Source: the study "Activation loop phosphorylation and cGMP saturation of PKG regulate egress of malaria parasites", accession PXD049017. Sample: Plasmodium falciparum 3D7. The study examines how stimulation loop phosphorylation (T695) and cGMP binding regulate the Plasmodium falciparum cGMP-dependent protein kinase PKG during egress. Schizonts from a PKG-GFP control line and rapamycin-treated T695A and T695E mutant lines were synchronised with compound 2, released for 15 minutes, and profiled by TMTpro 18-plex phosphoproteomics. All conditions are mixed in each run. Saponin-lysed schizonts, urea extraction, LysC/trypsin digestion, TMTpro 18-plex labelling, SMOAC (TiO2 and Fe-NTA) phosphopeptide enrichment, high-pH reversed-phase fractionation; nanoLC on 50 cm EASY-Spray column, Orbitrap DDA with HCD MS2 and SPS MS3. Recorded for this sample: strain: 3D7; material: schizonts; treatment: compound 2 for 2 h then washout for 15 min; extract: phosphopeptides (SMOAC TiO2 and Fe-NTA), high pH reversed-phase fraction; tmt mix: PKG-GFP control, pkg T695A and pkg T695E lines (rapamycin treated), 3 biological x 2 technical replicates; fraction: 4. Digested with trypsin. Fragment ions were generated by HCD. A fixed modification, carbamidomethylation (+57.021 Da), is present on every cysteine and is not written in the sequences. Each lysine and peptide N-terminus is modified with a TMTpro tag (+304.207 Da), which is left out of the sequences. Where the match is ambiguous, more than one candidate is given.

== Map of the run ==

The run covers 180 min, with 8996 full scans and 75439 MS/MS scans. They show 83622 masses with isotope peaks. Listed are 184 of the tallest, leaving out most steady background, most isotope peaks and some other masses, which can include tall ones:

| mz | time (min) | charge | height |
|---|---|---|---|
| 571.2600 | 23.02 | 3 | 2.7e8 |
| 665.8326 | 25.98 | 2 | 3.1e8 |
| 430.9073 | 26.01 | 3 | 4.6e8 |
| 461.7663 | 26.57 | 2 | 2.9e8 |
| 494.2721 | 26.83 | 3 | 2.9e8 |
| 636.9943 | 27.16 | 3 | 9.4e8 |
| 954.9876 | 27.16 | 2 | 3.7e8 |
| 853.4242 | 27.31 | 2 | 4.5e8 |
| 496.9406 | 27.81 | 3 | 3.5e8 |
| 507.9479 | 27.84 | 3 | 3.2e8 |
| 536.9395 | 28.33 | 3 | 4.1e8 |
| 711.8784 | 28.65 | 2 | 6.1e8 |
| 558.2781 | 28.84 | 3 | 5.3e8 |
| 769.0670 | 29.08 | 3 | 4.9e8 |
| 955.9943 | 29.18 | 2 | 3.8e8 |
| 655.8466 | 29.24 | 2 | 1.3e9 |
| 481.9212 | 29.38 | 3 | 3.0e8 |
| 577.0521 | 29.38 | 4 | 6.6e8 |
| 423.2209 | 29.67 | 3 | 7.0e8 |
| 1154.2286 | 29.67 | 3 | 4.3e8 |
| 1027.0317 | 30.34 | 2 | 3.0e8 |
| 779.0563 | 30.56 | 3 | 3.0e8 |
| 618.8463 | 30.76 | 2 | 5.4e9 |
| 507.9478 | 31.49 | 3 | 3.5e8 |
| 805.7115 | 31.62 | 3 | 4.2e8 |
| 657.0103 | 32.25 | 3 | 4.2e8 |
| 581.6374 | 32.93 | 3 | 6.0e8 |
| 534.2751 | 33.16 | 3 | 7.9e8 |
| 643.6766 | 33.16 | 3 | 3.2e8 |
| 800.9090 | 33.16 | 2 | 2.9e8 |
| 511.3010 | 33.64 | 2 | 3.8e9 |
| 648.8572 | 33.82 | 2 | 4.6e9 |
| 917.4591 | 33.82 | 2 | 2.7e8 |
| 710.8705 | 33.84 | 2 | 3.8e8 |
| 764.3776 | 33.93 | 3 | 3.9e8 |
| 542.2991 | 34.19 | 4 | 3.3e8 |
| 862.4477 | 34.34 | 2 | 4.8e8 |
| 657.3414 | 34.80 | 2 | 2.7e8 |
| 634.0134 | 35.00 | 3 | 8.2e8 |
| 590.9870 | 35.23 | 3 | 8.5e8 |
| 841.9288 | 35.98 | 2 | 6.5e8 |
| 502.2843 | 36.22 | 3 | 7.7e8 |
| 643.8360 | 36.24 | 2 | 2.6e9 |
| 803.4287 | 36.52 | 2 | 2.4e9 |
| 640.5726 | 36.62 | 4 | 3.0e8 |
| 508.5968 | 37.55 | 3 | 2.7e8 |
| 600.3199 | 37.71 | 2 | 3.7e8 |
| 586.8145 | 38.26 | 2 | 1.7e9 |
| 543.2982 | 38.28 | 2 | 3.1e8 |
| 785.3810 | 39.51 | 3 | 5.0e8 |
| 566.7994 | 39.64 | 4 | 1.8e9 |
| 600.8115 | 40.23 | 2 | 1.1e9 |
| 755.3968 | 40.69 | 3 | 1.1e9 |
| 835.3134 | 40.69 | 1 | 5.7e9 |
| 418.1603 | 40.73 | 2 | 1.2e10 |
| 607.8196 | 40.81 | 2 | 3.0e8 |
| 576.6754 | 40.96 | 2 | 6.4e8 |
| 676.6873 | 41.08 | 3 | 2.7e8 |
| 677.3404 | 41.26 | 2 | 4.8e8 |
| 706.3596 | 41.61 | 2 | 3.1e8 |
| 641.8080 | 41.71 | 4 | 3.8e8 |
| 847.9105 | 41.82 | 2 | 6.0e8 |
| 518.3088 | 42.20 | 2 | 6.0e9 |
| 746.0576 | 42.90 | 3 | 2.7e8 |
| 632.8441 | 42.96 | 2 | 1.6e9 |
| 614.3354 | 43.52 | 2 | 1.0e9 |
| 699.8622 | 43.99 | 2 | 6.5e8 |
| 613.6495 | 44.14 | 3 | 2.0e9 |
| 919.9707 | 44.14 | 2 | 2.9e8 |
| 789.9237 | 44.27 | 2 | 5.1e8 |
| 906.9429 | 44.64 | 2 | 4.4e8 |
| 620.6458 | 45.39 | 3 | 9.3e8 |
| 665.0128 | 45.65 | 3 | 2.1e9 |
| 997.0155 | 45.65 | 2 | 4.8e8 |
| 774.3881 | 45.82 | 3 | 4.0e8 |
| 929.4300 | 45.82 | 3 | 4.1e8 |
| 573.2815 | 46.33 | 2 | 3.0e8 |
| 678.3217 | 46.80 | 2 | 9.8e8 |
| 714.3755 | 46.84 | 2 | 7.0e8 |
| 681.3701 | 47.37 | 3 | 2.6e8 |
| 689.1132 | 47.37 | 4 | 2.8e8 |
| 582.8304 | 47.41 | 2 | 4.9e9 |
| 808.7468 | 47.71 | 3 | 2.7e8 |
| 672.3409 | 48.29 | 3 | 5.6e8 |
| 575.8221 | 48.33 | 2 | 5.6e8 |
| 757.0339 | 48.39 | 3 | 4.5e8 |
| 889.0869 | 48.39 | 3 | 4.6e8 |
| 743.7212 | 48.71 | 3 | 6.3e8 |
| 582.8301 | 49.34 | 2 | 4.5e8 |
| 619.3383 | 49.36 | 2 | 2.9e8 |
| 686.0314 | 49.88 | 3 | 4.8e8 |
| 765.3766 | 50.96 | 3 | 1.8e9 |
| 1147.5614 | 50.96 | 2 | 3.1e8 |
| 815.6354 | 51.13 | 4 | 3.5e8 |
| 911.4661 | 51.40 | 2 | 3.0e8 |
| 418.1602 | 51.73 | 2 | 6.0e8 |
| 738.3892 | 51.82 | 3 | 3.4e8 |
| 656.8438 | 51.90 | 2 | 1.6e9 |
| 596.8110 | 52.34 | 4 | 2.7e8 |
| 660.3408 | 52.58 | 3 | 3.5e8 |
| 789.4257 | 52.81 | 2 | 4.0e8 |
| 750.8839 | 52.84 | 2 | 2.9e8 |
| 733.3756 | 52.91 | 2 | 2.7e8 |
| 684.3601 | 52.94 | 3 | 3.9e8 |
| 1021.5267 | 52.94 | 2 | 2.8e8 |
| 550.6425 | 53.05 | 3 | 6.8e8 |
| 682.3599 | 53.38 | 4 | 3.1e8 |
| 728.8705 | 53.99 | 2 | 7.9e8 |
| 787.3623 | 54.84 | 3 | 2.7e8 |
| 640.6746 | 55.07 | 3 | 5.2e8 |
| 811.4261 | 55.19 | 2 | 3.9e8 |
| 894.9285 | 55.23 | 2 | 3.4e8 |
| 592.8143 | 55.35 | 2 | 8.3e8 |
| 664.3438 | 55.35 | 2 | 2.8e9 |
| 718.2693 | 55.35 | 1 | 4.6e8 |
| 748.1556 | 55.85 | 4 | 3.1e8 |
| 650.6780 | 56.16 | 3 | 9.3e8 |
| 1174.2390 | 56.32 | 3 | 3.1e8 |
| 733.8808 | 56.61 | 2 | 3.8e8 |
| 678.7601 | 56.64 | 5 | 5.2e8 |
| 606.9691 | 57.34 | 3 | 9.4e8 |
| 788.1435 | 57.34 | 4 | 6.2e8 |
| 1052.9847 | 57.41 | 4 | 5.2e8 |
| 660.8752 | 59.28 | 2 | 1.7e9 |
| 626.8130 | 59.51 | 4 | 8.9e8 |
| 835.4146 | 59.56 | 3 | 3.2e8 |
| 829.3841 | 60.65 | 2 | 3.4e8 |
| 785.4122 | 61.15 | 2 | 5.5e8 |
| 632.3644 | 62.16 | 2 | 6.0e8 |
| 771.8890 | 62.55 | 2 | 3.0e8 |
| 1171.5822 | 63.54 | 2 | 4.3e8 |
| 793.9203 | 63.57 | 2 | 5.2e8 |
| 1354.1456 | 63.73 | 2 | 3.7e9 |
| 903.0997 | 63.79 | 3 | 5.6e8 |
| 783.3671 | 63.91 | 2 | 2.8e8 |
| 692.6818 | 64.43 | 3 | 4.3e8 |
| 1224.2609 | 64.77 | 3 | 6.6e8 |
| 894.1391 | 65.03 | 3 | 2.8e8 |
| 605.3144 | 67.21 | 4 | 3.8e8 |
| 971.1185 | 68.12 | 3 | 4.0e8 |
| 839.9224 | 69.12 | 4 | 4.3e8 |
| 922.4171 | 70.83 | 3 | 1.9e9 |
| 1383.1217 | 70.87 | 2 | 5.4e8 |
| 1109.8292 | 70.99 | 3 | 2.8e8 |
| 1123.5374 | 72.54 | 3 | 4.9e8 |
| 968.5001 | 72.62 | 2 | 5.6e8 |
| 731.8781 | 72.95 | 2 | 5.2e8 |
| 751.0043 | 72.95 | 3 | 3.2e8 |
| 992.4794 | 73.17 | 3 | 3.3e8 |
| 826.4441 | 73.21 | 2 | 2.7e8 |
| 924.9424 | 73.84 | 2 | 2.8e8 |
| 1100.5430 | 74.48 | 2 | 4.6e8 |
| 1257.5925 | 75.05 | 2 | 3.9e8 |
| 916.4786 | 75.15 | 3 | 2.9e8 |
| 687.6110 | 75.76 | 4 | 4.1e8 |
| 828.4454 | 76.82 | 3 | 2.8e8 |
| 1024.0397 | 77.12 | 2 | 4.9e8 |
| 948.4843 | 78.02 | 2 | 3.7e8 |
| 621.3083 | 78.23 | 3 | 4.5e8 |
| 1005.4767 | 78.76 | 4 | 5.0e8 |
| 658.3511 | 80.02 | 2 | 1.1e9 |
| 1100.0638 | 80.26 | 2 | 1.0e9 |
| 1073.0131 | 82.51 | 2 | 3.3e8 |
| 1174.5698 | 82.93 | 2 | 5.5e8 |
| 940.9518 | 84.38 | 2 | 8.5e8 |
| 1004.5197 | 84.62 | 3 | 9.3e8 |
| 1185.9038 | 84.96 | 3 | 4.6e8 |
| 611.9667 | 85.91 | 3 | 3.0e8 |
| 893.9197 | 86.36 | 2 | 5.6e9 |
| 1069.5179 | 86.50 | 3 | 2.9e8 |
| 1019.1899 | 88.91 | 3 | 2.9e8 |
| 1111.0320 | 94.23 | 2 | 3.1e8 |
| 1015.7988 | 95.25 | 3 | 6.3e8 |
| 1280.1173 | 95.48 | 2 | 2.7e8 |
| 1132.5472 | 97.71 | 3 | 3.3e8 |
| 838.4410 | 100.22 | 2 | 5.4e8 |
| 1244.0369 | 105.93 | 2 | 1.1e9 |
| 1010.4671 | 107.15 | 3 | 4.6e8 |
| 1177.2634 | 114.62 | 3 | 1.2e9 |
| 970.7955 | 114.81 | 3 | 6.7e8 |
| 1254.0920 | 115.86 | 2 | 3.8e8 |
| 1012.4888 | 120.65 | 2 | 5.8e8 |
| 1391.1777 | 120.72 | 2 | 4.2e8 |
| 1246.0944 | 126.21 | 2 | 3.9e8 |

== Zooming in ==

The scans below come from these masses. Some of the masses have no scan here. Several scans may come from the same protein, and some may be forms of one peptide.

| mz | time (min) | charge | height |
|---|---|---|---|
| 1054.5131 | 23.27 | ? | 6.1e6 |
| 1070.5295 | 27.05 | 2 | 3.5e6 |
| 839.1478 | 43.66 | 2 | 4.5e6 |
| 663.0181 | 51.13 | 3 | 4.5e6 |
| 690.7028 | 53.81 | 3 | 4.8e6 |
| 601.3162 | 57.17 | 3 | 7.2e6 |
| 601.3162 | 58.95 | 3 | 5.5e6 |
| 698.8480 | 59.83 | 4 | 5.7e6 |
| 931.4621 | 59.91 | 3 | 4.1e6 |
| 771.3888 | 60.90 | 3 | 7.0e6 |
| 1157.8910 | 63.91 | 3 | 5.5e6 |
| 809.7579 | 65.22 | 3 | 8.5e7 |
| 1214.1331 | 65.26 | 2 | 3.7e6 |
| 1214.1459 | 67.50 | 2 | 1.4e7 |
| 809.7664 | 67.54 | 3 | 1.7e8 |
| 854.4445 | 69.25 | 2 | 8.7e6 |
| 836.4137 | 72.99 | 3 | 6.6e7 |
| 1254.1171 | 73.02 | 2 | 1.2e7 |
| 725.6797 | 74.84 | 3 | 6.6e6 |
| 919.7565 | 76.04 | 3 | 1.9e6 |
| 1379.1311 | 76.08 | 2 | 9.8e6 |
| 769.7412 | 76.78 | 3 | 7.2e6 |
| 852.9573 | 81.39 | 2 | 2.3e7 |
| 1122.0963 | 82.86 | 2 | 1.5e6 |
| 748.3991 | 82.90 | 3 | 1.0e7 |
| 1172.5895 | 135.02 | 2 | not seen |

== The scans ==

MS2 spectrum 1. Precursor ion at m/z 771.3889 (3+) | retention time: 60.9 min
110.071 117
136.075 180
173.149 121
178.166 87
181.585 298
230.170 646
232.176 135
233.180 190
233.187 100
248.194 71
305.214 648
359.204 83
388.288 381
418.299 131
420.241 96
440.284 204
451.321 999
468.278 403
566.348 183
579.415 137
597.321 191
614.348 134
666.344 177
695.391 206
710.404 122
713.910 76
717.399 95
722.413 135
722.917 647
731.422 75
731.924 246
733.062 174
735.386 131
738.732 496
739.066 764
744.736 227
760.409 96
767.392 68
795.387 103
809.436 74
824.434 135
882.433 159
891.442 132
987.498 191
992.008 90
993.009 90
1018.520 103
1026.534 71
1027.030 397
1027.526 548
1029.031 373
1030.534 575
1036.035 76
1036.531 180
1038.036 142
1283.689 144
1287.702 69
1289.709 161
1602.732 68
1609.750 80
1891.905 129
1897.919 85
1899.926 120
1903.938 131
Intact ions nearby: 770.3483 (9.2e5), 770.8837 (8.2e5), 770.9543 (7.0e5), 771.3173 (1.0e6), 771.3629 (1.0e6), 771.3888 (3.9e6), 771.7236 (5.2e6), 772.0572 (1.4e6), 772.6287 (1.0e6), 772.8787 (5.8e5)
Matches:
* YES[+79.9663]EKYEEDK [0.99]
Source protein: Uncharacterized protein (PF3D7_1034500, Q8IJ65)
Annotated peaks: 136.075 (immonium Y), 305.214 (intact tag), 440.284 (a1), 451.321 (y1), 468.278 (b1), 566.348 (y2), 597.321 (b2), 614.348 (b5-H3PO4++), 666.344 (b3-H3PO4), 695.391 (y3), 710.404 (y6++), 738.732 (p-H3PO4+++), 739.066 (p-H3PO4+++ iso1), 795.387 (b4-H3PO4), 809.436 (y8-H3PO4++), 824.434 (y4), 882.433 (b9-H3PO4++), 987.498 (y5)

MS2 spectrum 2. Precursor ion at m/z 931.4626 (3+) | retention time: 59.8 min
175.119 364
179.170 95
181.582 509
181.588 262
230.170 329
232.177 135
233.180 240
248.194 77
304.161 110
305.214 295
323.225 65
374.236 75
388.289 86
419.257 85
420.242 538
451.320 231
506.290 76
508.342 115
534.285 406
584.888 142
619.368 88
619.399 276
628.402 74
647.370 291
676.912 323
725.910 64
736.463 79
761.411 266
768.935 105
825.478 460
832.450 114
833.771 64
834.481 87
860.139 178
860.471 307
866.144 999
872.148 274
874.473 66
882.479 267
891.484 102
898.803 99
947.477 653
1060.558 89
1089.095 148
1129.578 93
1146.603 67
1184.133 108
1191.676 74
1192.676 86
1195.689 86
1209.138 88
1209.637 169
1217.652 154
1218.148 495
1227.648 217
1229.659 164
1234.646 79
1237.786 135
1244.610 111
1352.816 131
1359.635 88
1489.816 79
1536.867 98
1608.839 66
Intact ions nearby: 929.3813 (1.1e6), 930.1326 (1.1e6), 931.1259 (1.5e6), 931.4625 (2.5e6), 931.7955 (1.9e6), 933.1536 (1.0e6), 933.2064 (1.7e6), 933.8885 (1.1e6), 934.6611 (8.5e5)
Matches:
* DNINADLS[+79.9663]DDS[+79.9663]KKER [0.99]
Source protein: Uncharacterized protein (PF3D7_1327300, A0A5K1K8E0)
Annotated peaks: 175.119 (y1), 304.161 (y2), 305.214 (intact tag), 420.242 (b1), 506.290 (a2), 534.285 (b2), 584.888 (y4++), 619.368 (a3), 619.399 (y5-H3PO4++), 647.370 (b3), 676.912 (y6-H3PO4++), 736.463 (y3), 761.411 (b4), 832.450 (b5), 874.473 (y9-H3PO4++), 898.803 (p-H3PO4+++), 947.477 (b6), 1060.558 (b7), 1129.578 (b8-H3PO4), 1237.786 (y5-H3PO4), 1244.610 (b9-H3PO4), 1352.816 (y6-H3PO4), 1359.635 (b10-H3PO4)

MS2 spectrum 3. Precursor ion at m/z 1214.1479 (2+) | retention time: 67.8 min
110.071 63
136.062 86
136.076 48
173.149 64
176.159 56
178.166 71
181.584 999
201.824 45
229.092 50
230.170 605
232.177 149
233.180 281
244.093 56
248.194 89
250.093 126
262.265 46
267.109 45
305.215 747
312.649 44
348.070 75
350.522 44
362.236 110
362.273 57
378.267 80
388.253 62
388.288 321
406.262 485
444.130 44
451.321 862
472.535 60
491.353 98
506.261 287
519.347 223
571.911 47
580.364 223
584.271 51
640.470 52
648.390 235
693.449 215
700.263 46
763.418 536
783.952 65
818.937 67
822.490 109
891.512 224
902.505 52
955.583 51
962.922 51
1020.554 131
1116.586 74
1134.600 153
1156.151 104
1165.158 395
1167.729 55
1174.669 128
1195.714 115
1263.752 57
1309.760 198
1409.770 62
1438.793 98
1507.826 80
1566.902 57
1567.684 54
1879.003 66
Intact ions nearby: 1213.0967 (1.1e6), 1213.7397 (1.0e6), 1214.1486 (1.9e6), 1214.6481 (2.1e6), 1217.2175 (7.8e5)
Matches:
* TIEDKNES[+79.9663]ELEK [0.99]
Source protein: Uncharacterized protein (PF3D7_1327300, A0A5K1K8E0)
Annotated peaks: 244.093 (int NE), 305.215 (intact tag), 378.267 (a1), 406.262 (b1), 451.321 (y1), 491.353 (a2), 519.347 (b2), 580.364 (y2), 648.390 (b3), 693.449 (y3), 763.418 (b4), 783.952 (y8-H3PO4++), 818.937 (b9-H3PO4++), 822.490 (y4), 891.512 (y5-H3PO4), 1020.554 (y6-H3PO4), 1134.600 (y7-H3PO4), 1165.158 (p-H3PO4++), 1167.729 (a5), 1195.714 (b5), 1309.760 (b6), 1438.793 (b7), 1507.826 (b8-H3PO4), 1566.902 (y8-H3PO4), 1879.003 (b11-H3PO4)

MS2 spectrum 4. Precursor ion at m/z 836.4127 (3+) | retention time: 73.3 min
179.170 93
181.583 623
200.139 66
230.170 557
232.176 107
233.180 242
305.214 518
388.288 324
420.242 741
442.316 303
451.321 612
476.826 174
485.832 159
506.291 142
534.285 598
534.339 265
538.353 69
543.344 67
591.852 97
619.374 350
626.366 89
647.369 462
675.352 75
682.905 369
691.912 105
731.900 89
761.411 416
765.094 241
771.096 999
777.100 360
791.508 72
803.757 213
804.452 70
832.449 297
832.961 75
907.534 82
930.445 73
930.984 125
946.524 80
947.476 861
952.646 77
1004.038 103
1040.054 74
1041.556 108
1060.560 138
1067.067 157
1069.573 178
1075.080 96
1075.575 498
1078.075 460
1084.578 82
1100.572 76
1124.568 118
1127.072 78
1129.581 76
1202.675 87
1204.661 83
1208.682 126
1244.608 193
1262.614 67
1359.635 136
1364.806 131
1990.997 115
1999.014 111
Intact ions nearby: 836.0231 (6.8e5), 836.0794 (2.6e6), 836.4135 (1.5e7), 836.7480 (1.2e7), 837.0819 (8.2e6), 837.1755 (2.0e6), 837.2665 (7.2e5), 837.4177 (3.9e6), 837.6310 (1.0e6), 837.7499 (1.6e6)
Relative to scan 2, the neutral mass is about 285.15 Da lighter. Shared peaks include scan 2's b1, b2, b3, b4, b5, b6 and b7. Moved by the same mass, divided by the ion's charge: that scan's y3 to 451.321 (y1 here), y4++ to 442.316 (y2++ here).
Matches:
* DNINADLS[+79.9663]DDS[+79.9663]KK [0.99]
Source protein: Uncharacterized protein (PF3D7_1327300, A0A5K1K8E0)
Annotated peaks: 305.214 (intact tag), 420.242 (b1), 442.316 (y2++), 451.321 (y1), 476.826 (y3-H3PO4++), 506.291 (a2), 534.285 (b2), 534.339 (y4-H3PO4++), 591.852 (y5-H3PO4++), 619.374 (a3), 647.369 (b3), 675.352 (y6-H3PO4++), 731.900 (y7-H3PO4++), 761.411 (b4), 803.757 (p-H3PO4+++), 804.452 (a5), 832.449 (b5), 930.445 (b6-NH3), 947.476 (b6), 952.646 (y3-H3PO4), 1060.560 (b7), 1129.581 (b8-H3PO4), 1244.608 (b9-H3PO4), 1359.635 (b10-H3PO4)

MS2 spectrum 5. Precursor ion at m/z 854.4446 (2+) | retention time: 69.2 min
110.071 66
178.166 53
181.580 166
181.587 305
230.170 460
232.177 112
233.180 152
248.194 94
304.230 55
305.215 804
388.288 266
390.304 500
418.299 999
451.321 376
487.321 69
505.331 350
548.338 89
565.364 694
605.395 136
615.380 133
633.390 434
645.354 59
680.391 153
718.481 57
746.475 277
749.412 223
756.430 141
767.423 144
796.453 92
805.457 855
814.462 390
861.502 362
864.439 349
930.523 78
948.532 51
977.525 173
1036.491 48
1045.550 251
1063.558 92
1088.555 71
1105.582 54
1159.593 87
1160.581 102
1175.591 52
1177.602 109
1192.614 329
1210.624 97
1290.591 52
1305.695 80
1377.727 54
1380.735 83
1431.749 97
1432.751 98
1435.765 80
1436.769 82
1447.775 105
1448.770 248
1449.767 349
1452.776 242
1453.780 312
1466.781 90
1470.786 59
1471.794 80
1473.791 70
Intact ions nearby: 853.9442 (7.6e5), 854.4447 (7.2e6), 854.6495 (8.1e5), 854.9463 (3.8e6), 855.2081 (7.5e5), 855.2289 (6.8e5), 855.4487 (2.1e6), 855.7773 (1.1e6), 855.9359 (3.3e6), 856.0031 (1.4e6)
Matches:
* ISQLDS[+79.9663]DNK [0.99]
Source protein: Uncharacterized protein (PF3D7_1327300, A0A5K1K8E0)
Annotated peaks: 305.215 (intact tag), 390.304 (a1), 418.299 (b1), 451.321 (y1), 487.321 (b2-H2O), 505.331 (b2), 548.338 (y2-NH3), 565.364 (y2), 605.395 (a3), 615.380 (b3-H2O), 633.390 (b3), 680.391 (y3), 718.481 (a4), 746.475 (b4), 749.412 (y4-H3PO4), 805.457 (p-H3PO4++), 861.502 (b5), 864.439 (y5-H3PO4), 930.523 (b6-H3PO4), 977.525 (y6-H3PO4), 1045.550 (b7-H3PO4), 1105.582 (y7-H3PO4), 1159.593 (b8-H3PO4), 1192.614 (y8-H3PO4), 1290.591 (y8)

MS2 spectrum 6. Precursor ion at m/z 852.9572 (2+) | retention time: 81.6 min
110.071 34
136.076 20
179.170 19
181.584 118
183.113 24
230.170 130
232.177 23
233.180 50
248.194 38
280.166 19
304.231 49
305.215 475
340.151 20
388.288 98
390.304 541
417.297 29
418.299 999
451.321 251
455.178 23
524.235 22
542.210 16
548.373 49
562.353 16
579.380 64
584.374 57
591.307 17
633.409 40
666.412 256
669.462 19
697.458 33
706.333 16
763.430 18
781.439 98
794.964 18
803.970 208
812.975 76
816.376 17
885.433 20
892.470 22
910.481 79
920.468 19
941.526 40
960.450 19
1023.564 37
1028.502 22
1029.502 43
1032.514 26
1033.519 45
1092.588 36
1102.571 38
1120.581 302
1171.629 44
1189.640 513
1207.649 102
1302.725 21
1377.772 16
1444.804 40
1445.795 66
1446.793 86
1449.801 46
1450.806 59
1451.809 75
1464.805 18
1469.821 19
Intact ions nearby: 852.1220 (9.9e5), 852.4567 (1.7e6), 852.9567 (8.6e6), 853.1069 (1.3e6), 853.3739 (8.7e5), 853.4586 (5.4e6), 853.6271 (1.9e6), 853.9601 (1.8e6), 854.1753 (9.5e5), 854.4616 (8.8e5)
Matches:
* IPS[+79.9663]IEDSQK [0.99]
Source protein: Uncharacterized protein (PF3D7_1327300, A0A5K1K8E0)
Annotated peaks: 305.215 (intact tag), 390.304 (a1), 418.299 (b1), 451.321 (y1), 562.353 (y2-NH3), 579.380 (y2), 584.374 (b3-H3PO4), 666.412 (y3), 697.458 (b4-H3PO4), 763.430 (y4-H2O), 781.439 (y4), 803.970 (p-H3PO4++), 892.470 (y5-H2O), 910.481 (y5), 941.526 (b6-H3PO4), 1023.564 (y6), 1092.588 (y7-H3PO4), 1189.640 (y8-H3PO4)

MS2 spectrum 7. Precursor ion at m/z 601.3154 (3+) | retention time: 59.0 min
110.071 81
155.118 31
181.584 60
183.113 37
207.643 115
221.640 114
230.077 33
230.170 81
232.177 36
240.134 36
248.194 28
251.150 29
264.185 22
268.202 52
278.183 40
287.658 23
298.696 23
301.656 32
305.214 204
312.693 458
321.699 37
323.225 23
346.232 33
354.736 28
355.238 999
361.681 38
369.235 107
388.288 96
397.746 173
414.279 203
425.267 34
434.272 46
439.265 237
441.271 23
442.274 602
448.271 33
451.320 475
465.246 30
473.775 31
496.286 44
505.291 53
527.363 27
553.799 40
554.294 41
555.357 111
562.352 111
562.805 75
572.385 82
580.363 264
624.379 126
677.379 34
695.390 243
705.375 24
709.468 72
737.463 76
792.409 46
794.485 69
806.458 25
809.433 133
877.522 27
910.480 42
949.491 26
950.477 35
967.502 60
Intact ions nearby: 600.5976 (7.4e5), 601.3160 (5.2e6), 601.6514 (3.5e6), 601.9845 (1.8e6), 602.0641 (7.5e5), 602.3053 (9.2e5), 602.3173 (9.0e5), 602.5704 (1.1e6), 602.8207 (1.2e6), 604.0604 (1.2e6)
Matches:
* HLS[+79.9663]LGTNDEK [0.99]
Source protein: Uncharacterized protein (PF3D7_1318000, Q8IED6)
Annotated peaks: 110.071 (immonium H), 221.640 (b1++), 230.077 (int ND), 278.183 (b2++), 305.214 (intact tag), 312.693 (b3-H3PO4++), 361.681 (b3++), 369.235 (b4-H3PO4++), 397.746 (b5-H3PO4++), 414.279 (a1), 442.274 (b1), 448.271 (b6-H3PO4++), 451.320 (y1), 505.291 (b7-H3PO4++), 527.363 (a2), 555.357 (b2), 562.352 (y2-H2O), 562.805 (b8-H3PO4++), 580.363 (y2), 624.379 (b3-H3PO4), 677.379 (y3-H2O), 695.390 (y3), 737.463 (b4-H3PO4), 792.409 (y4-NH3), 794.485 (b5-H3PO4), 809.433 (y4), 910.480 (y5), 949.491 (y6-H2O), 950.477 (y6-NH3), 967.502 (y6)

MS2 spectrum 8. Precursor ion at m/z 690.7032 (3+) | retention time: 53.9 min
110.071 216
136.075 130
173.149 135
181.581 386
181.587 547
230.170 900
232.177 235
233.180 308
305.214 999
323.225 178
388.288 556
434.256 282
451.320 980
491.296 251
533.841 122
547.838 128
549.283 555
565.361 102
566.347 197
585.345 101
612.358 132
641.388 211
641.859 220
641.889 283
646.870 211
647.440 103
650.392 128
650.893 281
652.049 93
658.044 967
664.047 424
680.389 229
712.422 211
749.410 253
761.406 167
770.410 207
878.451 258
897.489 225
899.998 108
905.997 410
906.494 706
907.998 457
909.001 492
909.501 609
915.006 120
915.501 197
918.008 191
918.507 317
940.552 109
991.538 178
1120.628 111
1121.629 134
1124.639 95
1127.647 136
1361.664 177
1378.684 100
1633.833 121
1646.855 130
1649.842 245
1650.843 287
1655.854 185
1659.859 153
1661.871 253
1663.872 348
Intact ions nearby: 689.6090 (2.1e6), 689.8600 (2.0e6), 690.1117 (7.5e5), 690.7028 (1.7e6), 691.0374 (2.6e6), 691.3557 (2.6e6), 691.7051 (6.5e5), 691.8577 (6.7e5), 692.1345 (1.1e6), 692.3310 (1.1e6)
Matches:
* EDKLES[+79.9663]NDK [0.99]
Source protein: Uncharacterized protein (PF3D7_1034500, Q8IJ65)
Annotated peaks: 305.214 (intact tag), 434.256 (b1), 451.320 (y1), 491.296 (b3++), 547.838 (b4++), 549.283 (b2), 566.347 (y2), 612.358 (b5++), 646.870 (b6-H3PO4++), 658.044 (p-H3PO4+++), 680.389 (y3), 712.422 (y7-H3PO4++), 749.410 (y4-H3PO4), 761.406 (y7++), 878.451 (y5-H3PO4), 991.538 (y6-H3PO4)

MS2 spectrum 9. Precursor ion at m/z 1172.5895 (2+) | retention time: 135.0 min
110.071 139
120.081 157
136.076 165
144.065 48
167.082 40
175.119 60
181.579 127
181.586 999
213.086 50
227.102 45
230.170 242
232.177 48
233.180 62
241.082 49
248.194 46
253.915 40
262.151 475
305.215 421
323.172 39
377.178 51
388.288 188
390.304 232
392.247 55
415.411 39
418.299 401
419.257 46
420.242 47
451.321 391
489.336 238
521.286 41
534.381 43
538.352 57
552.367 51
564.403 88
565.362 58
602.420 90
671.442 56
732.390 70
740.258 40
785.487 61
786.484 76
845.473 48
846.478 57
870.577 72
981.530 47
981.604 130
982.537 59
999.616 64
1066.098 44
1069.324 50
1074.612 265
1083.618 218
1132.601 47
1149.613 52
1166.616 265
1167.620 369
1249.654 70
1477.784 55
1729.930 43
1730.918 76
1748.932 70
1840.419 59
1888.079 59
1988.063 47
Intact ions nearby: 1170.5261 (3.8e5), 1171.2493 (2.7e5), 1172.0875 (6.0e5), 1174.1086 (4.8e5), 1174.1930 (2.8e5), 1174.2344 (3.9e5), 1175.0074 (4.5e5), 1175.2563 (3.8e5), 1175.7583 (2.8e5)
Matches: not identified

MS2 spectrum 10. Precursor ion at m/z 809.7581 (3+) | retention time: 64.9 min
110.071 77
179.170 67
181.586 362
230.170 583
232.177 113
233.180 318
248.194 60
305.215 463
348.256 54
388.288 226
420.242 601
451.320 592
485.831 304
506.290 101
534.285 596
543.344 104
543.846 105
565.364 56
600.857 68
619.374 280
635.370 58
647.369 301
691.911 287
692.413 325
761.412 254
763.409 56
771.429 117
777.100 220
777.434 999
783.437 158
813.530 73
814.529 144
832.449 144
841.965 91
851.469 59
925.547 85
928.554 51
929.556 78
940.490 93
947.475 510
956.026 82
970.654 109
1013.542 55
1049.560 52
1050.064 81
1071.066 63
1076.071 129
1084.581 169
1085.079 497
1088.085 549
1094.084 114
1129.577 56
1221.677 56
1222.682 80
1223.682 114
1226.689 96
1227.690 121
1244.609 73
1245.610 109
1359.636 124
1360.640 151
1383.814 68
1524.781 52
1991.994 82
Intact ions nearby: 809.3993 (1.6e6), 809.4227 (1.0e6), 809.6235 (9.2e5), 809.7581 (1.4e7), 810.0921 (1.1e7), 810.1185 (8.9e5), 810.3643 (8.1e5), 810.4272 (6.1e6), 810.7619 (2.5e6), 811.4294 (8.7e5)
Relative to scan 4, the neutral mass is about 79.96 Da lighter. Shared peaks include scan 4's b1, b2, b3, b4, b5, b6 and y1.
Matches:
* DNINADLS[+79.9663]DDSKK [0.99]
Source protein: Uncharacterized protein (PF3D7_1327300, A0A5K1K8E0)
Annotated peaks: 305.215 (intact tag), 420.242 (b1), 451.320 (y1), 485.831 (y3++), 506.290 (a2), 534.285 (b2), 543.344 (y4++), 543.846 (y4++ iso1), 600.857 (y5++), 619.374 (a3), 635.370 (y6-H3PO4++), 647.369 (b3), 691.911 (y7-H3PO4++), 692.413 (y7-H3PO4++ iso1), 761.412 (b4), 777.100 (p-H3PO4+++), 832.449 (b5), 841.965 (y10-H3PO4++), 947.475 (b6), 970.654 (y3), 1129.577 (b8-H3PO4), 1244.609 (b9-H3PO4), 1245.610 (b9-H3PO4 iso1), 1359.636 (b10-H3PO4), 1360.640 (b10-H3PO4 iso1)

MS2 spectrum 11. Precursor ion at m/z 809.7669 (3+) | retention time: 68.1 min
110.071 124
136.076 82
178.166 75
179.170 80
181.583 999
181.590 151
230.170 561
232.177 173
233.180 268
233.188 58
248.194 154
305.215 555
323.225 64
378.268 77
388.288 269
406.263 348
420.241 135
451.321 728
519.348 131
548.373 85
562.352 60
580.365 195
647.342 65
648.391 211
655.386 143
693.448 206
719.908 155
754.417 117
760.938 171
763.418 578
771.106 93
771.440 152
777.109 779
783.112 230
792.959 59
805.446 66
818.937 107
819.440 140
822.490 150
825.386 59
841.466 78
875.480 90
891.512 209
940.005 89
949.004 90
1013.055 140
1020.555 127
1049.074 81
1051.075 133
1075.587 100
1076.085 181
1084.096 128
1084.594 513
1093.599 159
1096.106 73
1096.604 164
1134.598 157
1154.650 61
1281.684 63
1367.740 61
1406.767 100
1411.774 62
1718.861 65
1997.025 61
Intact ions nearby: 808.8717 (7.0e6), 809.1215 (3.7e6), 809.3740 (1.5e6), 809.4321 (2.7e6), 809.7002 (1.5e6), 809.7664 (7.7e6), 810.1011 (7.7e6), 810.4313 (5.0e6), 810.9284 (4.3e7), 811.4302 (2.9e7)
Same neutral mass as scan 3, in a different charge state and at about the same time. Recurring here: that scan's b1, b2, b3, b4, y1, y2, y3 and y4.
Matches:
* TIEDKNES[+79.9663]ELEK [0.99]
Source protein: Uncharacterized protein (PF3D7_1327300, A0A5K1K8E0)
Annotated peaks: 305.215 (intact tag), 378.268 (a1), 406.263 (b1), 451.321 (y1), 519.348 (b2), 562.352 (y2-H2O), 580.365 (y2), 648.391 (b3), 655.386 (b6++), 693.448 (y3), 719.908 (b7++), 754.417 (b8-H3PO4++), 763.418 (b4), 777.109 (p-H3PO4+++), 818.937 (b9-H3PO4++), 819.440 (b9-H3PO4++ iso1), 822.490 (y4), 841.466 (y9-H3PO4++), 875.480 (b10-H3PO4++), 891.512 (y5-H3PO4), 940.005 (b11-H3PO4++), 1020.555 (y6-H3PO4), 1134.598 (y7-H3PO4)

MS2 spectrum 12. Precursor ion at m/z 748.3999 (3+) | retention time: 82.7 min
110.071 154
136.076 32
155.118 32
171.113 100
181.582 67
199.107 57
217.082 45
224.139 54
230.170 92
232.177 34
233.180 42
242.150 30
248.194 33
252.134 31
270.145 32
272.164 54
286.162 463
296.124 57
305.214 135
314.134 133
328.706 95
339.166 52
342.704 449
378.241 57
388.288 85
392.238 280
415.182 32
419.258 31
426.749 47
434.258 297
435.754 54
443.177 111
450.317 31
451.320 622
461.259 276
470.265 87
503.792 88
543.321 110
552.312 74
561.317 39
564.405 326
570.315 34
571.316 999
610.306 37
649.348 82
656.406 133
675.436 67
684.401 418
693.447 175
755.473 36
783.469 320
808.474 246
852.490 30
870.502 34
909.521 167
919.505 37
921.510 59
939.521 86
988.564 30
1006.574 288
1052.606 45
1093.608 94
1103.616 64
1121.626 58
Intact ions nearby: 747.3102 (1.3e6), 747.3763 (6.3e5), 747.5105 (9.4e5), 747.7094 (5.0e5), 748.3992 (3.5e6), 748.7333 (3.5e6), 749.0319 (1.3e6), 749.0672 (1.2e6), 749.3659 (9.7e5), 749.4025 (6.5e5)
Matches:
* EHIVSS[+79.9663]ISPTDELK [0.90]
* EHIVS[+79.9663]SISPTDELK [0.05]
These differ only in where the modification sits.
Source protein: Uncharacterized protein (PF3D7_1327300, A0A5K1K8E0)
Annotated peaks (top candidate): 110.071 (immonium H), 171.113 (int PT-CO), 199.107 (int PT), 217.082 (int TD), 286.162 (b2++), 296.124 (int PTD-H2O), 305.214 (intact tag), 314.134 (int PTD), 342.704 (b3++), 392.238 (b4++), 426.749 (b5-H2O++), 434.258 (b1), 435.754 (b5++), 443.177 (int PTDE), 451.320 (y1), 470.265 (b6-H3PO4++), 503.792 (y6++), 543.321 (a2), 564.405 (y2), 571.316 (b2), 610.306 (b8-H2O++), 656.406 (a3), 675.436 (y3-H2O), 684.401 (b3), 693.447 (y3), 755.473 (a4), 783.469 (b4), 808.474 (y4), 852.490 (b5-H2O), 870.502 (b5), 909.521 (y5), 939.521 (b6-H3PO4), 988.564 (y6-H2O), 1006.574 (y6), 1052.606 (b7-H3PO4), 1093.608 (y7)

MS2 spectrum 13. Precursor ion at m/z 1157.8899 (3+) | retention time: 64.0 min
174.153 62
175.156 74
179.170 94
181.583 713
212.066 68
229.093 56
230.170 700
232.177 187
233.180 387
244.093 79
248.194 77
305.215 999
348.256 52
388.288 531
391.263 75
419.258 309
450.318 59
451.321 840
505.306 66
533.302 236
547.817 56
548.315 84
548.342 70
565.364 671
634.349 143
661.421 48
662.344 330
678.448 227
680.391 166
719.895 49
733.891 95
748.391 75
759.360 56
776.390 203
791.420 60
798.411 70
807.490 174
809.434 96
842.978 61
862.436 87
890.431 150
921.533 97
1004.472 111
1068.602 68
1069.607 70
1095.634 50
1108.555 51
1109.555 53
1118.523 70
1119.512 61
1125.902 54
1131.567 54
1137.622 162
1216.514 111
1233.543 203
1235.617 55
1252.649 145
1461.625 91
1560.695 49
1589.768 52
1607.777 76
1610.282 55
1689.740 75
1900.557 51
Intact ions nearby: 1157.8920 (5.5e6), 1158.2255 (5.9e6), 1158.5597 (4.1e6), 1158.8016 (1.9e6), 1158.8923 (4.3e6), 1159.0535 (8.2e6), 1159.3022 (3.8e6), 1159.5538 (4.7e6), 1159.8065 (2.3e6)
Matches:
* NNENNNNDNNVEKDS[+79.9663]FNEINK [0.99]
Source protein: Uncharacterized protein (PF3D7_1327300, A0A5K1K8E0)
Annotated peaks: 229.093 (int NN), 244.093 (int NE), 305.215 (intact tag), 391.263 (a1), 419.258 (b1), 451.321 (y1), 505.306 (a2), 533.302 (b2), 548.342 (y2-NH3), 565.364 (y2), 634.349 (a3), 661.421 (y3-NH3), 662.344 (b3), 678.448 (y3), 748.391 (a4), 759.360 (b4-NH3), 776.390 (b4), 807.490 (y4), 842.978 (y9-H3PO4++), 862.436 (a5), 890.431 (b5), 921.533 (y5), 1004.472 (b6), 1068.602 (y6), 1069.607 (y6 iso1), 1118.523 (b7), 1137.622 (y7-H3PO4), 1216.514 (b8-NH3), 1233.543 (b8), 1252.649 (y8-H3PO4), 1461.625 (b10), 1560.695 (b11), 1689.740 (b12)

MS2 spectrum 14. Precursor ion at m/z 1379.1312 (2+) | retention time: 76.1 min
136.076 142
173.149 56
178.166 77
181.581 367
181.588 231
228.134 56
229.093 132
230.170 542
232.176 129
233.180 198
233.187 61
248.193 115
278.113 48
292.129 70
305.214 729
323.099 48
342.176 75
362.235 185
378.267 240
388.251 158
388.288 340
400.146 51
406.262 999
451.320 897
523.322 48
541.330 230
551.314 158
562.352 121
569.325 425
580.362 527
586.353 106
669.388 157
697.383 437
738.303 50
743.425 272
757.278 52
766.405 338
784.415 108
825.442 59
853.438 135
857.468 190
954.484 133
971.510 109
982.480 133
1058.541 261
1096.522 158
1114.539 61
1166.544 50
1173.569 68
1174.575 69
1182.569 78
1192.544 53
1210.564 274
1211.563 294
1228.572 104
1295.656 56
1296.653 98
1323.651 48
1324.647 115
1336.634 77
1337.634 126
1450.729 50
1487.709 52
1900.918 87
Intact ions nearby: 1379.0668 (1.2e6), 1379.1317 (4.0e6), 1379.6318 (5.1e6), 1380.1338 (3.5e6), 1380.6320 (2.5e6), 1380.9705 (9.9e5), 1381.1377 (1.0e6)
Matches:
* TYQSS[+79.9663]ENNIYDSNNYEK [0.95]
Source protein: Uncharacterized protein (PF3D7_1034500, Q8IJ65)
Annotated peaks: 136.076 (immonium Y), 228.134 (int NI), 229.093 (int NN), 278.113 (int NY), 292.129 (int YQ), 305.214 (intact tag), 342.176 (int NNI), 378.267 (a1), 406.262 (b1), 451.320 (y1), 541.330 (a2), 551.314 (b2-H2O), 562.352 (y2-H2O), 569.325 (b2), 580.362 (y2), 669.388 (a3), 697.383 (b3), 743.425 (y3), 766.405 (b4-H2O), 784.415 (b4), 853.438 (b5-H3PO4), 857.468 (y4), 954.484 (y5-NH3), 971.510 (y5), 982.480 (b6-H3PO4), 1058.541 (y6), 1096.522 (b7-H3PO4), 1173.569 (y7), 1174.575 (y7 iso1), 1210.564 (b8-H3PO4), 1211.563 (b8-H3PO4 iso1), 1323.651 (b9-H3PO4), 1336.634 (y8)

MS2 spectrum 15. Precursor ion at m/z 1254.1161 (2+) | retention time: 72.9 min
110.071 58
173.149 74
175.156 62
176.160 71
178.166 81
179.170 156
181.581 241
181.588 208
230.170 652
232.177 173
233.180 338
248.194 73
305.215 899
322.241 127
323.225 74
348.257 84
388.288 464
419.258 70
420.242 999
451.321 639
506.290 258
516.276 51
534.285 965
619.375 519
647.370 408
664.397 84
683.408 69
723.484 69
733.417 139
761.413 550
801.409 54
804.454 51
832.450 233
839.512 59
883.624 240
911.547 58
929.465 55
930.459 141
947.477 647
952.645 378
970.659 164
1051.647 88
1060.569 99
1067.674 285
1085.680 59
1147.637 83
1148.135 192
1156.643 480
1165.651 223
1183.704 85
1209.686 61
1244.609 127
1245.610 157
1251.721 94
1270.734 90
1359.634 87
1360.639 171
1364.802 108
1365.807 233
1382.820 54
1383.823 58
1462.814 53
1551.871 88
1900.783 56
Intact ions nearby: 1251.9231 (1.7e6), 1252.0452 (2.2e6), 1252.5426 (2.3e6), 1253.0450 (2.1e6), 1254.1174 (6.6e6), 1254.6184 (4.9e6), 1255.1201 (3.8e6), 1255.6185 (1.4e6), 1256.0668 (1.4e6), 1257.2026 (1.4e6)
The same neutral mass as scan 4, at another charge and at about the same time. Shared peaks include that scan's b1, b2, b3, b4, b5, b6, b7 and y1.
Matches:
* DNINADLS[+79.9663]DDS[+79.9663]KK [0.99]
Source protein: Uncharacterized protein (PF3D7_1327300, A0A5K1K8E0)
Annotated peaks: 305.215 (intact tag), 420.242 (b1), 451.321 (y1), 506.290 (a2), 516.276 (b2-H2O), 534.285 (b2), 619.375 (a3), 647.370 (b3), 733.417 (a4), 761.413 (b4), 804.454 (a5), 832.450 (b5), 883.624 (y2), 929.465 (b6-H2O), 930.459 (b6-NH3), 947.477 (b6), 952.645 (y3-H3PO4), 1060.569 (b7), 1067.674 (y4-H3PO4), 1147.637 (y4-H2O), 1165.651 (y4), 1244.609 (b9-H3PO4), 1245.610 (p-NH3++), 1359.634 (b10-H3PO4)

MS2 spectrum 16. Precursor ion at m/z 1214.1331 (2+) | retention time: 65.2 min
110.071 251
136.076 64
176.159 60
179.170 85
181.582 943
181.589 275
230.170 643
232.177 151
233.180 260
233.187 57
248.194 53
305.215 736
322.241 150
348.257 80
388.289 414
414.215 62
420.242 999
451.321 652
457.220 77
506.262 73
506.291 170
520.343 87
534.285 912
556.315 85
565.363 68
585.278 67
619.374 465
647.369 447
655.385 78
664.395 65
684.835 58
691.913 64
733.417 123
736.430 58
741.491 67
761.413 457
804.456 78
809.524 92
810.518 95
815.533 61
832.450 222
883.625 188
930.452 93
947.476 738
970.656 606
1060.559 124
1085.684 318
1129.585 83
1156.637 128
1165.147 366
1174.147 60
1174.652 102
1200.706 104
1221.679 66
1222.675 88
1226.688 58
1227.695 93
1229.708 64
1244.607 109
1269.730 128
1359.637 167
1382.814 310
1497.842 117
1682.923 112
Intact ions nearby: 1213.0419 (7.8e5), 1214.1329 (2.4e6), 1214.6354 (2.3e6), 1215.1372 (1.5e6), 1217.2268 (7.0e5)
The same neutral mass as scan 10, in a different charge state and at about the same time. Recurring here: that scan's b1, b2, b3, b4, b5, b6, y1 and y3.
Matches:
* DNINADLS[+79.9663]DDSKK [0.99]
Source protein: Uncharacterized protein (PF3D7_1327300, A0A5K1K8E0)
Annotated peaks: 305.215 (intact tag), 420.242 (b1), 451.321 (y1), 506.291 (a2), 520.343 (int SK), 534.285 (b2), 619.374 (a3), 647.369 (b3), 691.913 (y7-H3PO4++), 733.417 (a4), 761.413 (b4), 804.456 (a5), 832.450 (b5), 883.625 (y2), 930.452 (b6-NH3), 947.476 (b6), 970.656 (y3), 1060.559 (b7), 1085.684 (y4), 1129.585 (b8-H3PO4), 1165.147 (p-H3PO4++), 1200.706 (y5), 1244.607 (b9-H3PO4), 1269.730 (y6-H3PO4), 1359.637 (b10-H3PO4), 1382.814 (y7-H3PO4), 1497.842 (y8-H3PO4), 1682.923 (y10-H3PO4)

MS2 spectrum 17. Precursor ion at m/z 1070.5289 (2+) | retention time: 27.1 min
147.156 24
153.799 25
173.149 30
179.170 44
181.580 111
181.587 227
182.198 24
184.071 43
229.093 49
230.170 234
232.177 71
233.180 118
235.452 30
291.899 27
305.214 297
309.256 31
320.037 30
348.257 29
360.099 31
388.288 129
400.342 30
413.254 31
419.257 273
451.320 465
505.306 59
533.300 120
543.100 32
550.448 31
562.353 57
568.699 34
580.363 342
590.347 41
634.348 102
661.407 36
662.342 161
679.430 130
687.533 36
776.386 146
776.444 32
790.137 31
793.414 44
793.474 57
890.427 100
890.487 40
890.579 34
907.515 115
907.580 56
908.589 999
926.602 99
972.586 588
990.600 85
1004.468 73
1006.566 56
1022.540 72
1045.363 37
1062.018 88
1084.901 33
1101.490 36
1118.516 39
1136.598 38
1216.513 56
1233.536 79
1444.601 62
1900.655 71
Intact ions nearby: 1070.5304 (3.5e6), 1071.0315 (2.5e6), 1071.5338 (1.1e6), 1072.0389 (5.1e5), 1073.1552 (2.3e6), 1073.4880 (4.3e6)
Compared with scan 13, the neutral mass is about 1331.60 Da lighter. Recurring here: scan 13's b2, b3, b4, b5, b6, b7, b8 and y1.
Matches:
* NNENNNNDNNVEK [0.99]
Source protein: Uncharacterized protein (PF3D7_1327300, A0A5K1K8E0)
Annotated peaks: 229.093 (int NN), 305.214 (intact tag), 419.257 (b1), 451.320 (y1), 505.306 (a2), 533.300 (b2), 562.353 (y2-H2O), 580.363 (y2), 634.348 (a3), 662.342 (b3), 679.430 (y3), 776.386 (b4), 776.444 (y4-NH3), 793.474 (y4), 890.427 (b5), 890.487 (y5-NH3), 907.515 (y5), 1004.468 (b6), 1022.540 (y6), 1062.018 (p-NH3++), 1101.490 (b7-NH3), 1118.516 (b7), 1216.513 (b8-NH3), 1233.536 (b8), 1444.601 (b10-NH3)

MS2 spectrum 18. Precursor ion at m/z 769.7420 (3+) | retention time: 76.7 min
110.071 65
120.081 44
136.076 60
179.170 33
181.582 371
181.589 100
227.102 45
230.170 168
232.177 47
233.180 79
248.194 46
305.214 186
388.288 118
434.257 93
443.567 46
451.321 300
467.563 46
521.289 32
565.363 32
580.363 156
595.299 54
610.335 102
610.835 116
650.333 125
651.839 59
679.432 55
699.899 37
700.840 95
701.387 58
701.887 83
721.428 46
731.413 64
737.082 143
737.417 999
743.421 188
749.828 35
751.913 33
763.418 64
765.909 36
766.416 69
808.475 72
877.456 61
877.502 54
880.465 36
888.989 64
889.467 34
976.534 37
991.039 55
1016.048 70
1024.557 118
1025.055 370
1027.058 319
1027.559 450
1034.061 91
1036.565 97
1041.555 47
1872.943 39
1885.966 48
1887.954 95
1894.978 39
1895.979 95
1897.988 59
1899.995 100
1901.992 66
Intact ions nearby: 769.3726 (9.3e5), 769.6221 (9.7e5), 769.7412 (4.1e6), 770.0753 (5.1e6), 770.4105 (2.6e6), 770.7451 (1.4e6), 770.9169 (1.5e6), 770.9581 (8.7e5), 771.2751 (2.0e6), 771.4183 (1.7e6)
Matches:
* ESELNVSRIS[+79.9663]EVEK [0.95]
Source protein: Uncharacterized protein (PF3D7_1327300, A0A5K1K8E0)
Annotated peaks: 305.214 (intact tag), 434.257 (b1), 451.321 (y1), 521.289 (b2), 580.363 (y2), 610.335 (b8++), 610.835 (b8++ iso1), 650.333 (b3), 679.432 (y3), 701.387 (b10-H3PO4++), 701.887 (b10-H3PO4++ iso1), 737.082 (p-H3PO4+++), 763.418 (b4), 765.909 (b11-H3PO4++), 808.475 (y4), 877.456 (b5), 877.502 (y5-H3PO4), 976.534 (b6)

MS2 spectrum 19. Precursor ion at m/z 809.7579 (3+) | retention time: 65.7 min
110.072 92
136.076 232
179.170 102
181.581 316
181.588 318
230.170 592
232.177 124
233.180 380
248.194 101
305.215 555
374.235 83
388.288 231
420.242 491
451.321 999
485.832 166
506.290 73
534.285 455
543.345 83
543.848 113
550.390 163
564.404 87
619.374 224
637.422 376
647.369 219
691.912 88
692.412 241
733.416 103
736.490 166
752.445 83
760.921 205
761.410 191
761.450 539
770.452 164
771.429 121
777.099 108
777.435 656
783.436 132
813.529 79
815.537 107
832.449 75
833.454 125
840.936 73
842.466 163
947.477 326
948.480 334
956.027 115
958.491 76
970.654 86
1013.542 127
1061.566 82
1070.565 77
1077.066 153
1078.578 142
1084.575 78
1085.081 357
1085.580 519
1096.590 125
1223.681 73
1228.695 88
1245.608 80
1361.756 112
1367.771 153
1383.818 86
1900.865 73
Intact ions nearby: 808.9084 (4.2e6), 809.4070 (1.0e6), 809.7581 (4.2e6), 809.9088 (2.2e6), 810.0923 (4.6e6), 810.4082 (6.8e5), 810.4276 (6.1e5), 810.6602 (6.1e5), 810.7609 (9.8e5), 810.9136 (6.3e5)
Same neutral mass as scan 16, at another charge. Recurring here: that scan's b1, b2, b3, b4, b5, b6, y1 and y3.
Matches:
* DNINADLS[+79.9663]DDSKK [0.99]
Source protein: Uncharacterized protein (PF3D7_1327300, A0A5K1K8E0)
Annotated peaks: 305.215 (intact tag), 420.242 (b1), 451.321 (y1), 485.832 (y3++), 506.290 (a2), 534.285 (b2), 543.345 (y4++), 619.374 (a3), 647.369 (b3), 691.912 (y7-H3PO4++), 733.416 (a4), 761.410 (b4), 777.099 (p-H3PO4+++), 832.449 (b5), 947.477 (b6), 948.480 (b6 iso1), 970.654 (y3)

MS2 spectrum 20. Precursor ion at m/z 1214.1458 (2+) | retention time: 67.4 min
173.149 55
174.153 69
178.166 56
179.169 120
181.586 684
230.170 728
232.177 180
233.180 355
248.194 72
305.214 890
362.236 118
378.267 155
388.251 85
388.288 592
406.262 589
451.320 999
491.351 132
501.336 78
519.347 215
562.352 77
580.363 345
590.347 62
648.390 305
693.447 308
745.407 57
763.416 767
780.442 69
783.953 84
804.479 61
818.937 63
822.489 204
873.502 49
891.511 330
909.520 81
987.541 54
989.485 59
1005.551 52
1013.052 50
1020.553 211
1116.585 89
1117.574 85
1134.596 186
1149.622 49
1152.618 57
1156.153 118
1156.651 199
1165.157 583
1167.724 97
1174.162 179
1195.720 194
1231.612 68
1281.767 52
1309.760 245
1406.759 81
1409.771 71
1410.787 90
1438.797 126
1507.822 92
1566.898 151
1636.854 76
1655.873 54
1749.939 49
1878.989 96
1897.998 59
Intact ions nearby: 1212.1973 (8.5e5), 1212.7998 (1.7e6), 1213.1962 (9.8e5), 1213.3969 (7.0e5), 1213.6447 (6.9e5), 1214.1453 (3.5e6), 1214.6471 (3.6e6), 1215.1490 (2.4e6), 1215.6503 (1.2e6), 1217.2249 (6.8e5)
Same neutral mass as scan 11, at another charge. Recurring here: that scan's b1, b2, b3, b4, y1, y2, y3 and y4.
Matches:
* TIEDKNES[+79.9663]ELEK [0.99]
Source protein: Uncharacterized protein (PF3D7_1327300, A0A5K1K8E0)
Annotated peaks: 305.214 (intact tag), 378.267 (a1), 406.262 (b1), 451.320 (y1), 491.351 (a2), 501.336 (b2-H2O), 519.347 (b2), 562.352 (y2-H2O), 580.363 (y2), 648.390 (b3), 693.447 (y3), 745.407 (b4-H2O), 763.416 (b4), 783.953 (y8-H3PO4++), 804.479 (y4-H2O), 818.937 (b9-H3PO4++), 822.489 (y4), 891.511 (y5-H3PO4), 989.485 (y5), 1020.553 (y6-H3PO4), 1134.596 (y7-H3PO4), 1165.157 (p-H3PO4++), 1167.724 (a5), 1195.720 (b5), 1281.767 (a6), 1309.760 (b6), 1438.797 (b7), 1507.822 (b8-H3PO4), 1566.898 (y8-H3PO4), 1636.854 (b9-H3PO4), 1749.939 (b10-H3PO4), 1878.989 (b11-H3PO4)

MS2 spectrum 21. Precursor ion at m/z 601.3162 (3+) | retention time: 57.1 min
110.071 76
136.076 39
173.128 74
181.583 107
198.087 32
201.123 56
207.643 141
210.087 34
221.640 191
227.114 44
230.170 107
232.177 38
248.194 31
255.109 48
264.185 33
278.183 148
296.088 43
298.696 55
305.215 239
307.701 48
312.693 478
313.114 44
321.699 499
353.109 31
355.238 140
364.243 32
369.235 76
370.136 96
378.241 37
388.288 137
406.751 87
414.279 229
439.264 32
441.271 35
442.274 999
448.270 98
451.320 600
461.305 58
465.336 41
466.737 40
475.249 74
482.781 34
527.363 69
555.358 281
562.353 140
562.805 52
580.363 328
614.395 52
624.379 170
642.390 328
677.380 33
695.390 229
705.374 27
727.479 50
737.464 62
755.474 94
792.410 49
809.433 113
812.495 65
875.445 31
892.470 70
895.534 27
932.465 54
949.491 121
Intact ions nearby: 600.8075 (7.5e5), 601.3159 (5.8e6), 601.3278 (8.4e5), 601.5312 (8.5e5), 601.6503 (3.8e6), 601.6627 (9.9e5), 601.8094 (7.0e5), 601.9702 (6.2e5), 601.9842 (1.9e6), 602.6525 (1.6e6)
Same precursor as scan 7, but 2 min earlier. A modification may sit on another residue here, which would move the fragments between the two sites. Shared peaks include that scan's b1, b1++, b2, b2++, y1, y2, y3 and y4.
Matches:
* HLSLGT[+79.9663]NDEK [0.99]
Source protein: Uncharacterized protein (PF3D7_1318000, Q8IED6)
Annotated peaks: 110.071 (immonium H), 173.128 (int LS-CO), 201.123 (int LS), 221.640 (b1++), 278.183 (b2++), 305.215 (intact tag), 312.693 (b3-H2O++), 321.699 (b3++), 369.235 (b4-H2O++), 378.241 (b4++), 406.751 (b5++), 414.279 (a1), 442.274 (b1), 448.270 (b6-H3PO4++), 451.320 (y1), 475.249 (y6-H3PO4++), 527.363 (a2), 555.358 (b2), 562.353 (y2-H2O), 562.805 (b8-H3PO4++), 580.363 (y2), 614.395 (a3), 624.379 (b3-H2O), 642.390 (b3), 677.380 (y3-H2O), 695.390 (y3), 727.479 (a4), 737.464 (b4-H2O), 755.474 (b4), 792.410 (y4-NH3), 809.433 (y4), 812.495 (b5), 892.470 (y5-H3PO4), 895.534 (b6-H3PO4), 949.491 (y6-H3PO4)

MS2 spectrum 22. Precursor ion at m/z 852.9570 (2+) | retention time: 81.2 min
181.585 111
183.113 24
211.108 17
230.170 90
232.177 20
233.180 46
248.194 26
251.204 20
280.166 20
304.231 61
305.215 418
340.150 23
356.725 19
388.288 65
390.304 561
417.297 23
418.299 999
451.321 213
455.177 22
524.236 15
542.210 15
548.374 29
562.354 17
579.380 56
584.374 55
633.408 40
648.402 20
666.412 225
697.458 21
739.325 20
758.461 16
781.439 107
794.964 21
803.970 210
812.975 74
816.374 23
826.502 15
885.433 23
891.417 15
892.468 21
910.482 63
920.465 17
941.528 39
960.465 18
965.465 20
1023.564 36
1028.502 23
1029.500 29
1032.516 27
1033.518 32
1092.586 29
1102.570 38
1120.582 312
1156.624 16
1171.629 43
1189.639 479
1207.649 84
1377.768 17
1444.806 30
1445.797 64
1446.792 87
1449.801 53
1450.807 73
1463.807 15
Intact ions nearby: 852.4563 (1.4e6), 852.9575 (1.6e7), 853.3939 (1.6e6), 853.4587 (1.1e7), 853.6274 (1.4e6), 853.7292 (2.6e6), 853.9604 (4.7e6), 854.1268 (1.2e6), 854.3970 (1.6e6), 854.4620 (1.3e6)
Same precursor as scan 6 and at about the same time. The peaks in common include that scan's b1, y1, y2, y3, y4, y5 and y6.
Matches:
* IPS[+79.9663]IEDSQK [0.99]
Source protein: Uncharacterized protein (PF3D7_1327300, A0A5K1K8E0)
Annotated peaks: 305.215 (intact tag), 390.304 (a1), 418.299 (b1), 451.321 (y1), 562.354 (y2-NH3), 579.380 (y2), 584.374 (b3-H3PO4), 648.402 (y3-H2O), 666.412 (y3), 697.458 (b4-H3PO4), 781.439 (y4), 803.970 (p-H3PO4++), 826.502 (b5-H3PO4), 892.468 (y5-H2O), 910.482 (y5), 941.528 (b6-H3PO4), 1023.564 (y6), 1092.586 (y7-H3PO4), 1156.624 (b8-H3PO4), 1189.639 (y8-H3PO4)

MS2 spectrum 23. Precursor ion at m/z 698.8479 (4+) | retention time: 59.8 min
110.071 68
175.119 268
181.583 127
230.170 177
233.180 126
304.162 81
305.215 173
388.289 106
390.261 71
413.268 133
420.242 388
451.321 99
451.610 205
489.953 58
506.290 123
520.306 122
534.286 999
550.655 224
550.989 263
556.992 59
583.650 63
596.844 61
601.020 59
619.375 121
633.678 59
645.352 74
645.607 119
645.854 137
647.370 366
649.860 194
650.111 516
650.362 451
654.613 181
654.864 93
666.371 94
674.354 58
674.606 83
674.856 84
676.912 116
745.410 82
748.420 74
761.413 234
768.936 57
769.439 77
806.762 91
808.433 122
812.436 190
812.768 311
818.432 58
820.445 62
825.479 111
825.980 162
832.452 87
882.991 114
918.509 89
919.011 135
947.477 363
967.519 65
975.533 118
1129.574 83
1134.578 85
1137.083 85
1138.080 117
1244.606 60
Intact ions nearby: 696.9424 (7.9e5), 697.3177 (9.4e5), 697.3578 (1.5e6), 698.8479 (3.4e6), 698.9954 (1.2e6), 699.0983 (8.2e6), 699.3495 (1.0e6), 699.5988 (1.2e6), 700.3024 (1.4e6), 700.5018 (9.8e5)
The same neutral mass as scan 2, at another charge and at about the same time. Recurring here: scan 2's b1, b2, b3, b4, b5, b6, y1 and y2.
Matches:
* DNINADLS[+79.9663]DDS[+79.9663]KKER [0.99]
Source protein: Uncharacterized protein (PF3D7_1327300, A0A5K1K8E0)
Annotated peaks: 175.119 (y1), 304.162 (y2), 305.215 (intact tag), 390.261 (y4+++), 420.242 (b1), 506.290 (a2), 534.286 (b2), 619.375 (a3), 647.370 (b3), 674.354 (p-H3PO4++++), 674.606 (p-H3PO4++++ iso1), 674.856 (p-H3PO4++++ iso2), 676.912 (y6-H3PO4++), 761.413 (b4), 832.452 (b5), 947.477 (b6), 1129.574 (b8-H3PO4), 1138.080 (y14-H3PO4++), 1244.606 (b9-H3PO4)

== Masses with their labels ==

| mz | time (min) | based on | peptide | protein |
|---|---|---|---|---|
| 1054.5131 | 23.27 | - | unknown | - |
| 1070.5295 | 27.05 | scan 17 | NNENNNNDNNVEK | Uncharacterized protein (A0A5K1K8E0) |
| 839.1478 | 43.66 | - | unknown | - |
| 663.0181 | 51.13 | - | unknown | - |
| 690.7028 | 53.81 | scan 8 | EDKLES[+79.9663]NDK | Uncharacterized protein (Q8IJ65) |
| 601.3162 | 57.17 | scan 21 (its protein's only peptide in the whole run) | HLSLGT[+79.9663]NDEK | Uncharacterized protein (Q8IED6) (rests on one peptide) |
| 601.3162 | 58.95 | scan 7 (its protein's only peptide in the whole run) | HLS[+79.9663]LGTNDEK | Uncharacterized protein (Q8IED6) (rests on one peptide) |
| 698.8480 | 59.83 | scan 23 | DNINADLS[+79.9663]DDS[+79.9663]KKER | Uncharacterized protein (A0A5K1K8E0) |
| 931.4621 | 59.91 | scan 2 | DNINADLS[+79.9663]DDS[+79.9663]KKER | Uncharacterized protein (A0A5K1K8E0) |
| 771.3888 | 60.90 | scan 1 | YES[+79.9663]EKYEEDK | Uncharacterized protein (Q8IJ65) |
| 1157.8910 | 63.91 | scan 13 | NNENNNNDNNVEKDS[+79.9663]FNEINK | Uncharacterized protein (A0A5K1K8E0) |
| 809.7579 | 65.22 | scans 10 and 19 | DNINADLS[+79.9663]DDSKK | Uncharacterized protein (A0A5K1K8E0) |
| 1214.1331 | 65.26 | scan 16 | DNINADLS[+79.9663]DDSKK | Uncharacterized protein (A0A5K1K8E0) |
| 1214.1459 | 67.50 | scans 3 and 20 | TIEDKNES[+79.9663]ELEK | Uncharacterized protein (A0A5K1K8E0) |
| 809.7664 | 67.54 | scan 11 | TIEDKNES[+79.9663]ELEK | Uncharacterized protein (A0A5K1K8E0) |
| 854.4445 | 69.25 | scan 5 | ISQLDS[+79.9663]DNK | Uncharacterized protein (A0A5K1K8E0) |
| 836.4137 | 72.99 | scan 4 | DNINADLS[+79.9663]DDS[+79.9663]KK | Uncharacterized protein (A0A5K1K8E0) |
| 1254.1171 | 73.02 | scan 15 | DNINADLS[+79.9663]DDS[+79.9663]KK | Uncharacterized protein (A0A5K1K8E0) |
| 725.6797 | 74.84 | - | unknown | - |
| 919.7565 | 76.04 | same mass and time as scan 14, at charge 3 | TYQSS[+79.9663]ENNIYDSNNYEK | Uncharacterized protein (Q8IJ65) |
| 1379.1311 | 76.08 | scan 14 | TYQSS[+79.9663]ENNIYDSNNYEK | Uncharacterized protein (Q8IJ65) |
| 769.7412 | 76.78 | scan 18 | ESELNVSRIS[+79.9663]EVEK | Uncharacterized protein (A0A5K1K8E0) |
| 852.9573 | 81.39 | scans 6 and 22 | IPS[+79.9663]IEDSQK | Uncharacterized protein (A0A5K1K8E0) |
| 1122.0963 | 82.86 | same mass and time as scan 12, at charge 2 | EHIVSS[+79.9663]ISPTDELK (site uncertain) | Uncharacterized protein (A0A5K1K8E0) |
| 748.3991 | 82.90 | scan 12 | EHIVSS[+79.9663]ISPTDELK (site uncertain) | Uncharacterized protein (A0A5K1K8E0) |
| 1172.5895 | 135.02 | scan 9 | unknown | - |

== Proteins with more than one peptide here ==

- Scans 1, 8 and 14: 3 peptides of Uncharacterized protein (PF3D7_1034500, Q8IJ65). These scans cover residues 600-608 and 1145-1171 of its 1511 residues.
- Scans 2, 3, 4, 5, 6, 10, 11, 12, 13, 15, 16, 17, 18, 19, 20, 22 and 23: 9 peptides of Uncharacterized protein (PF3D7_1327300, A0A5K1K8E0). These scans cover residues 5-19, 90-112, 314-322, 568-579, 657-677 and 700-713 of its 1795 residues.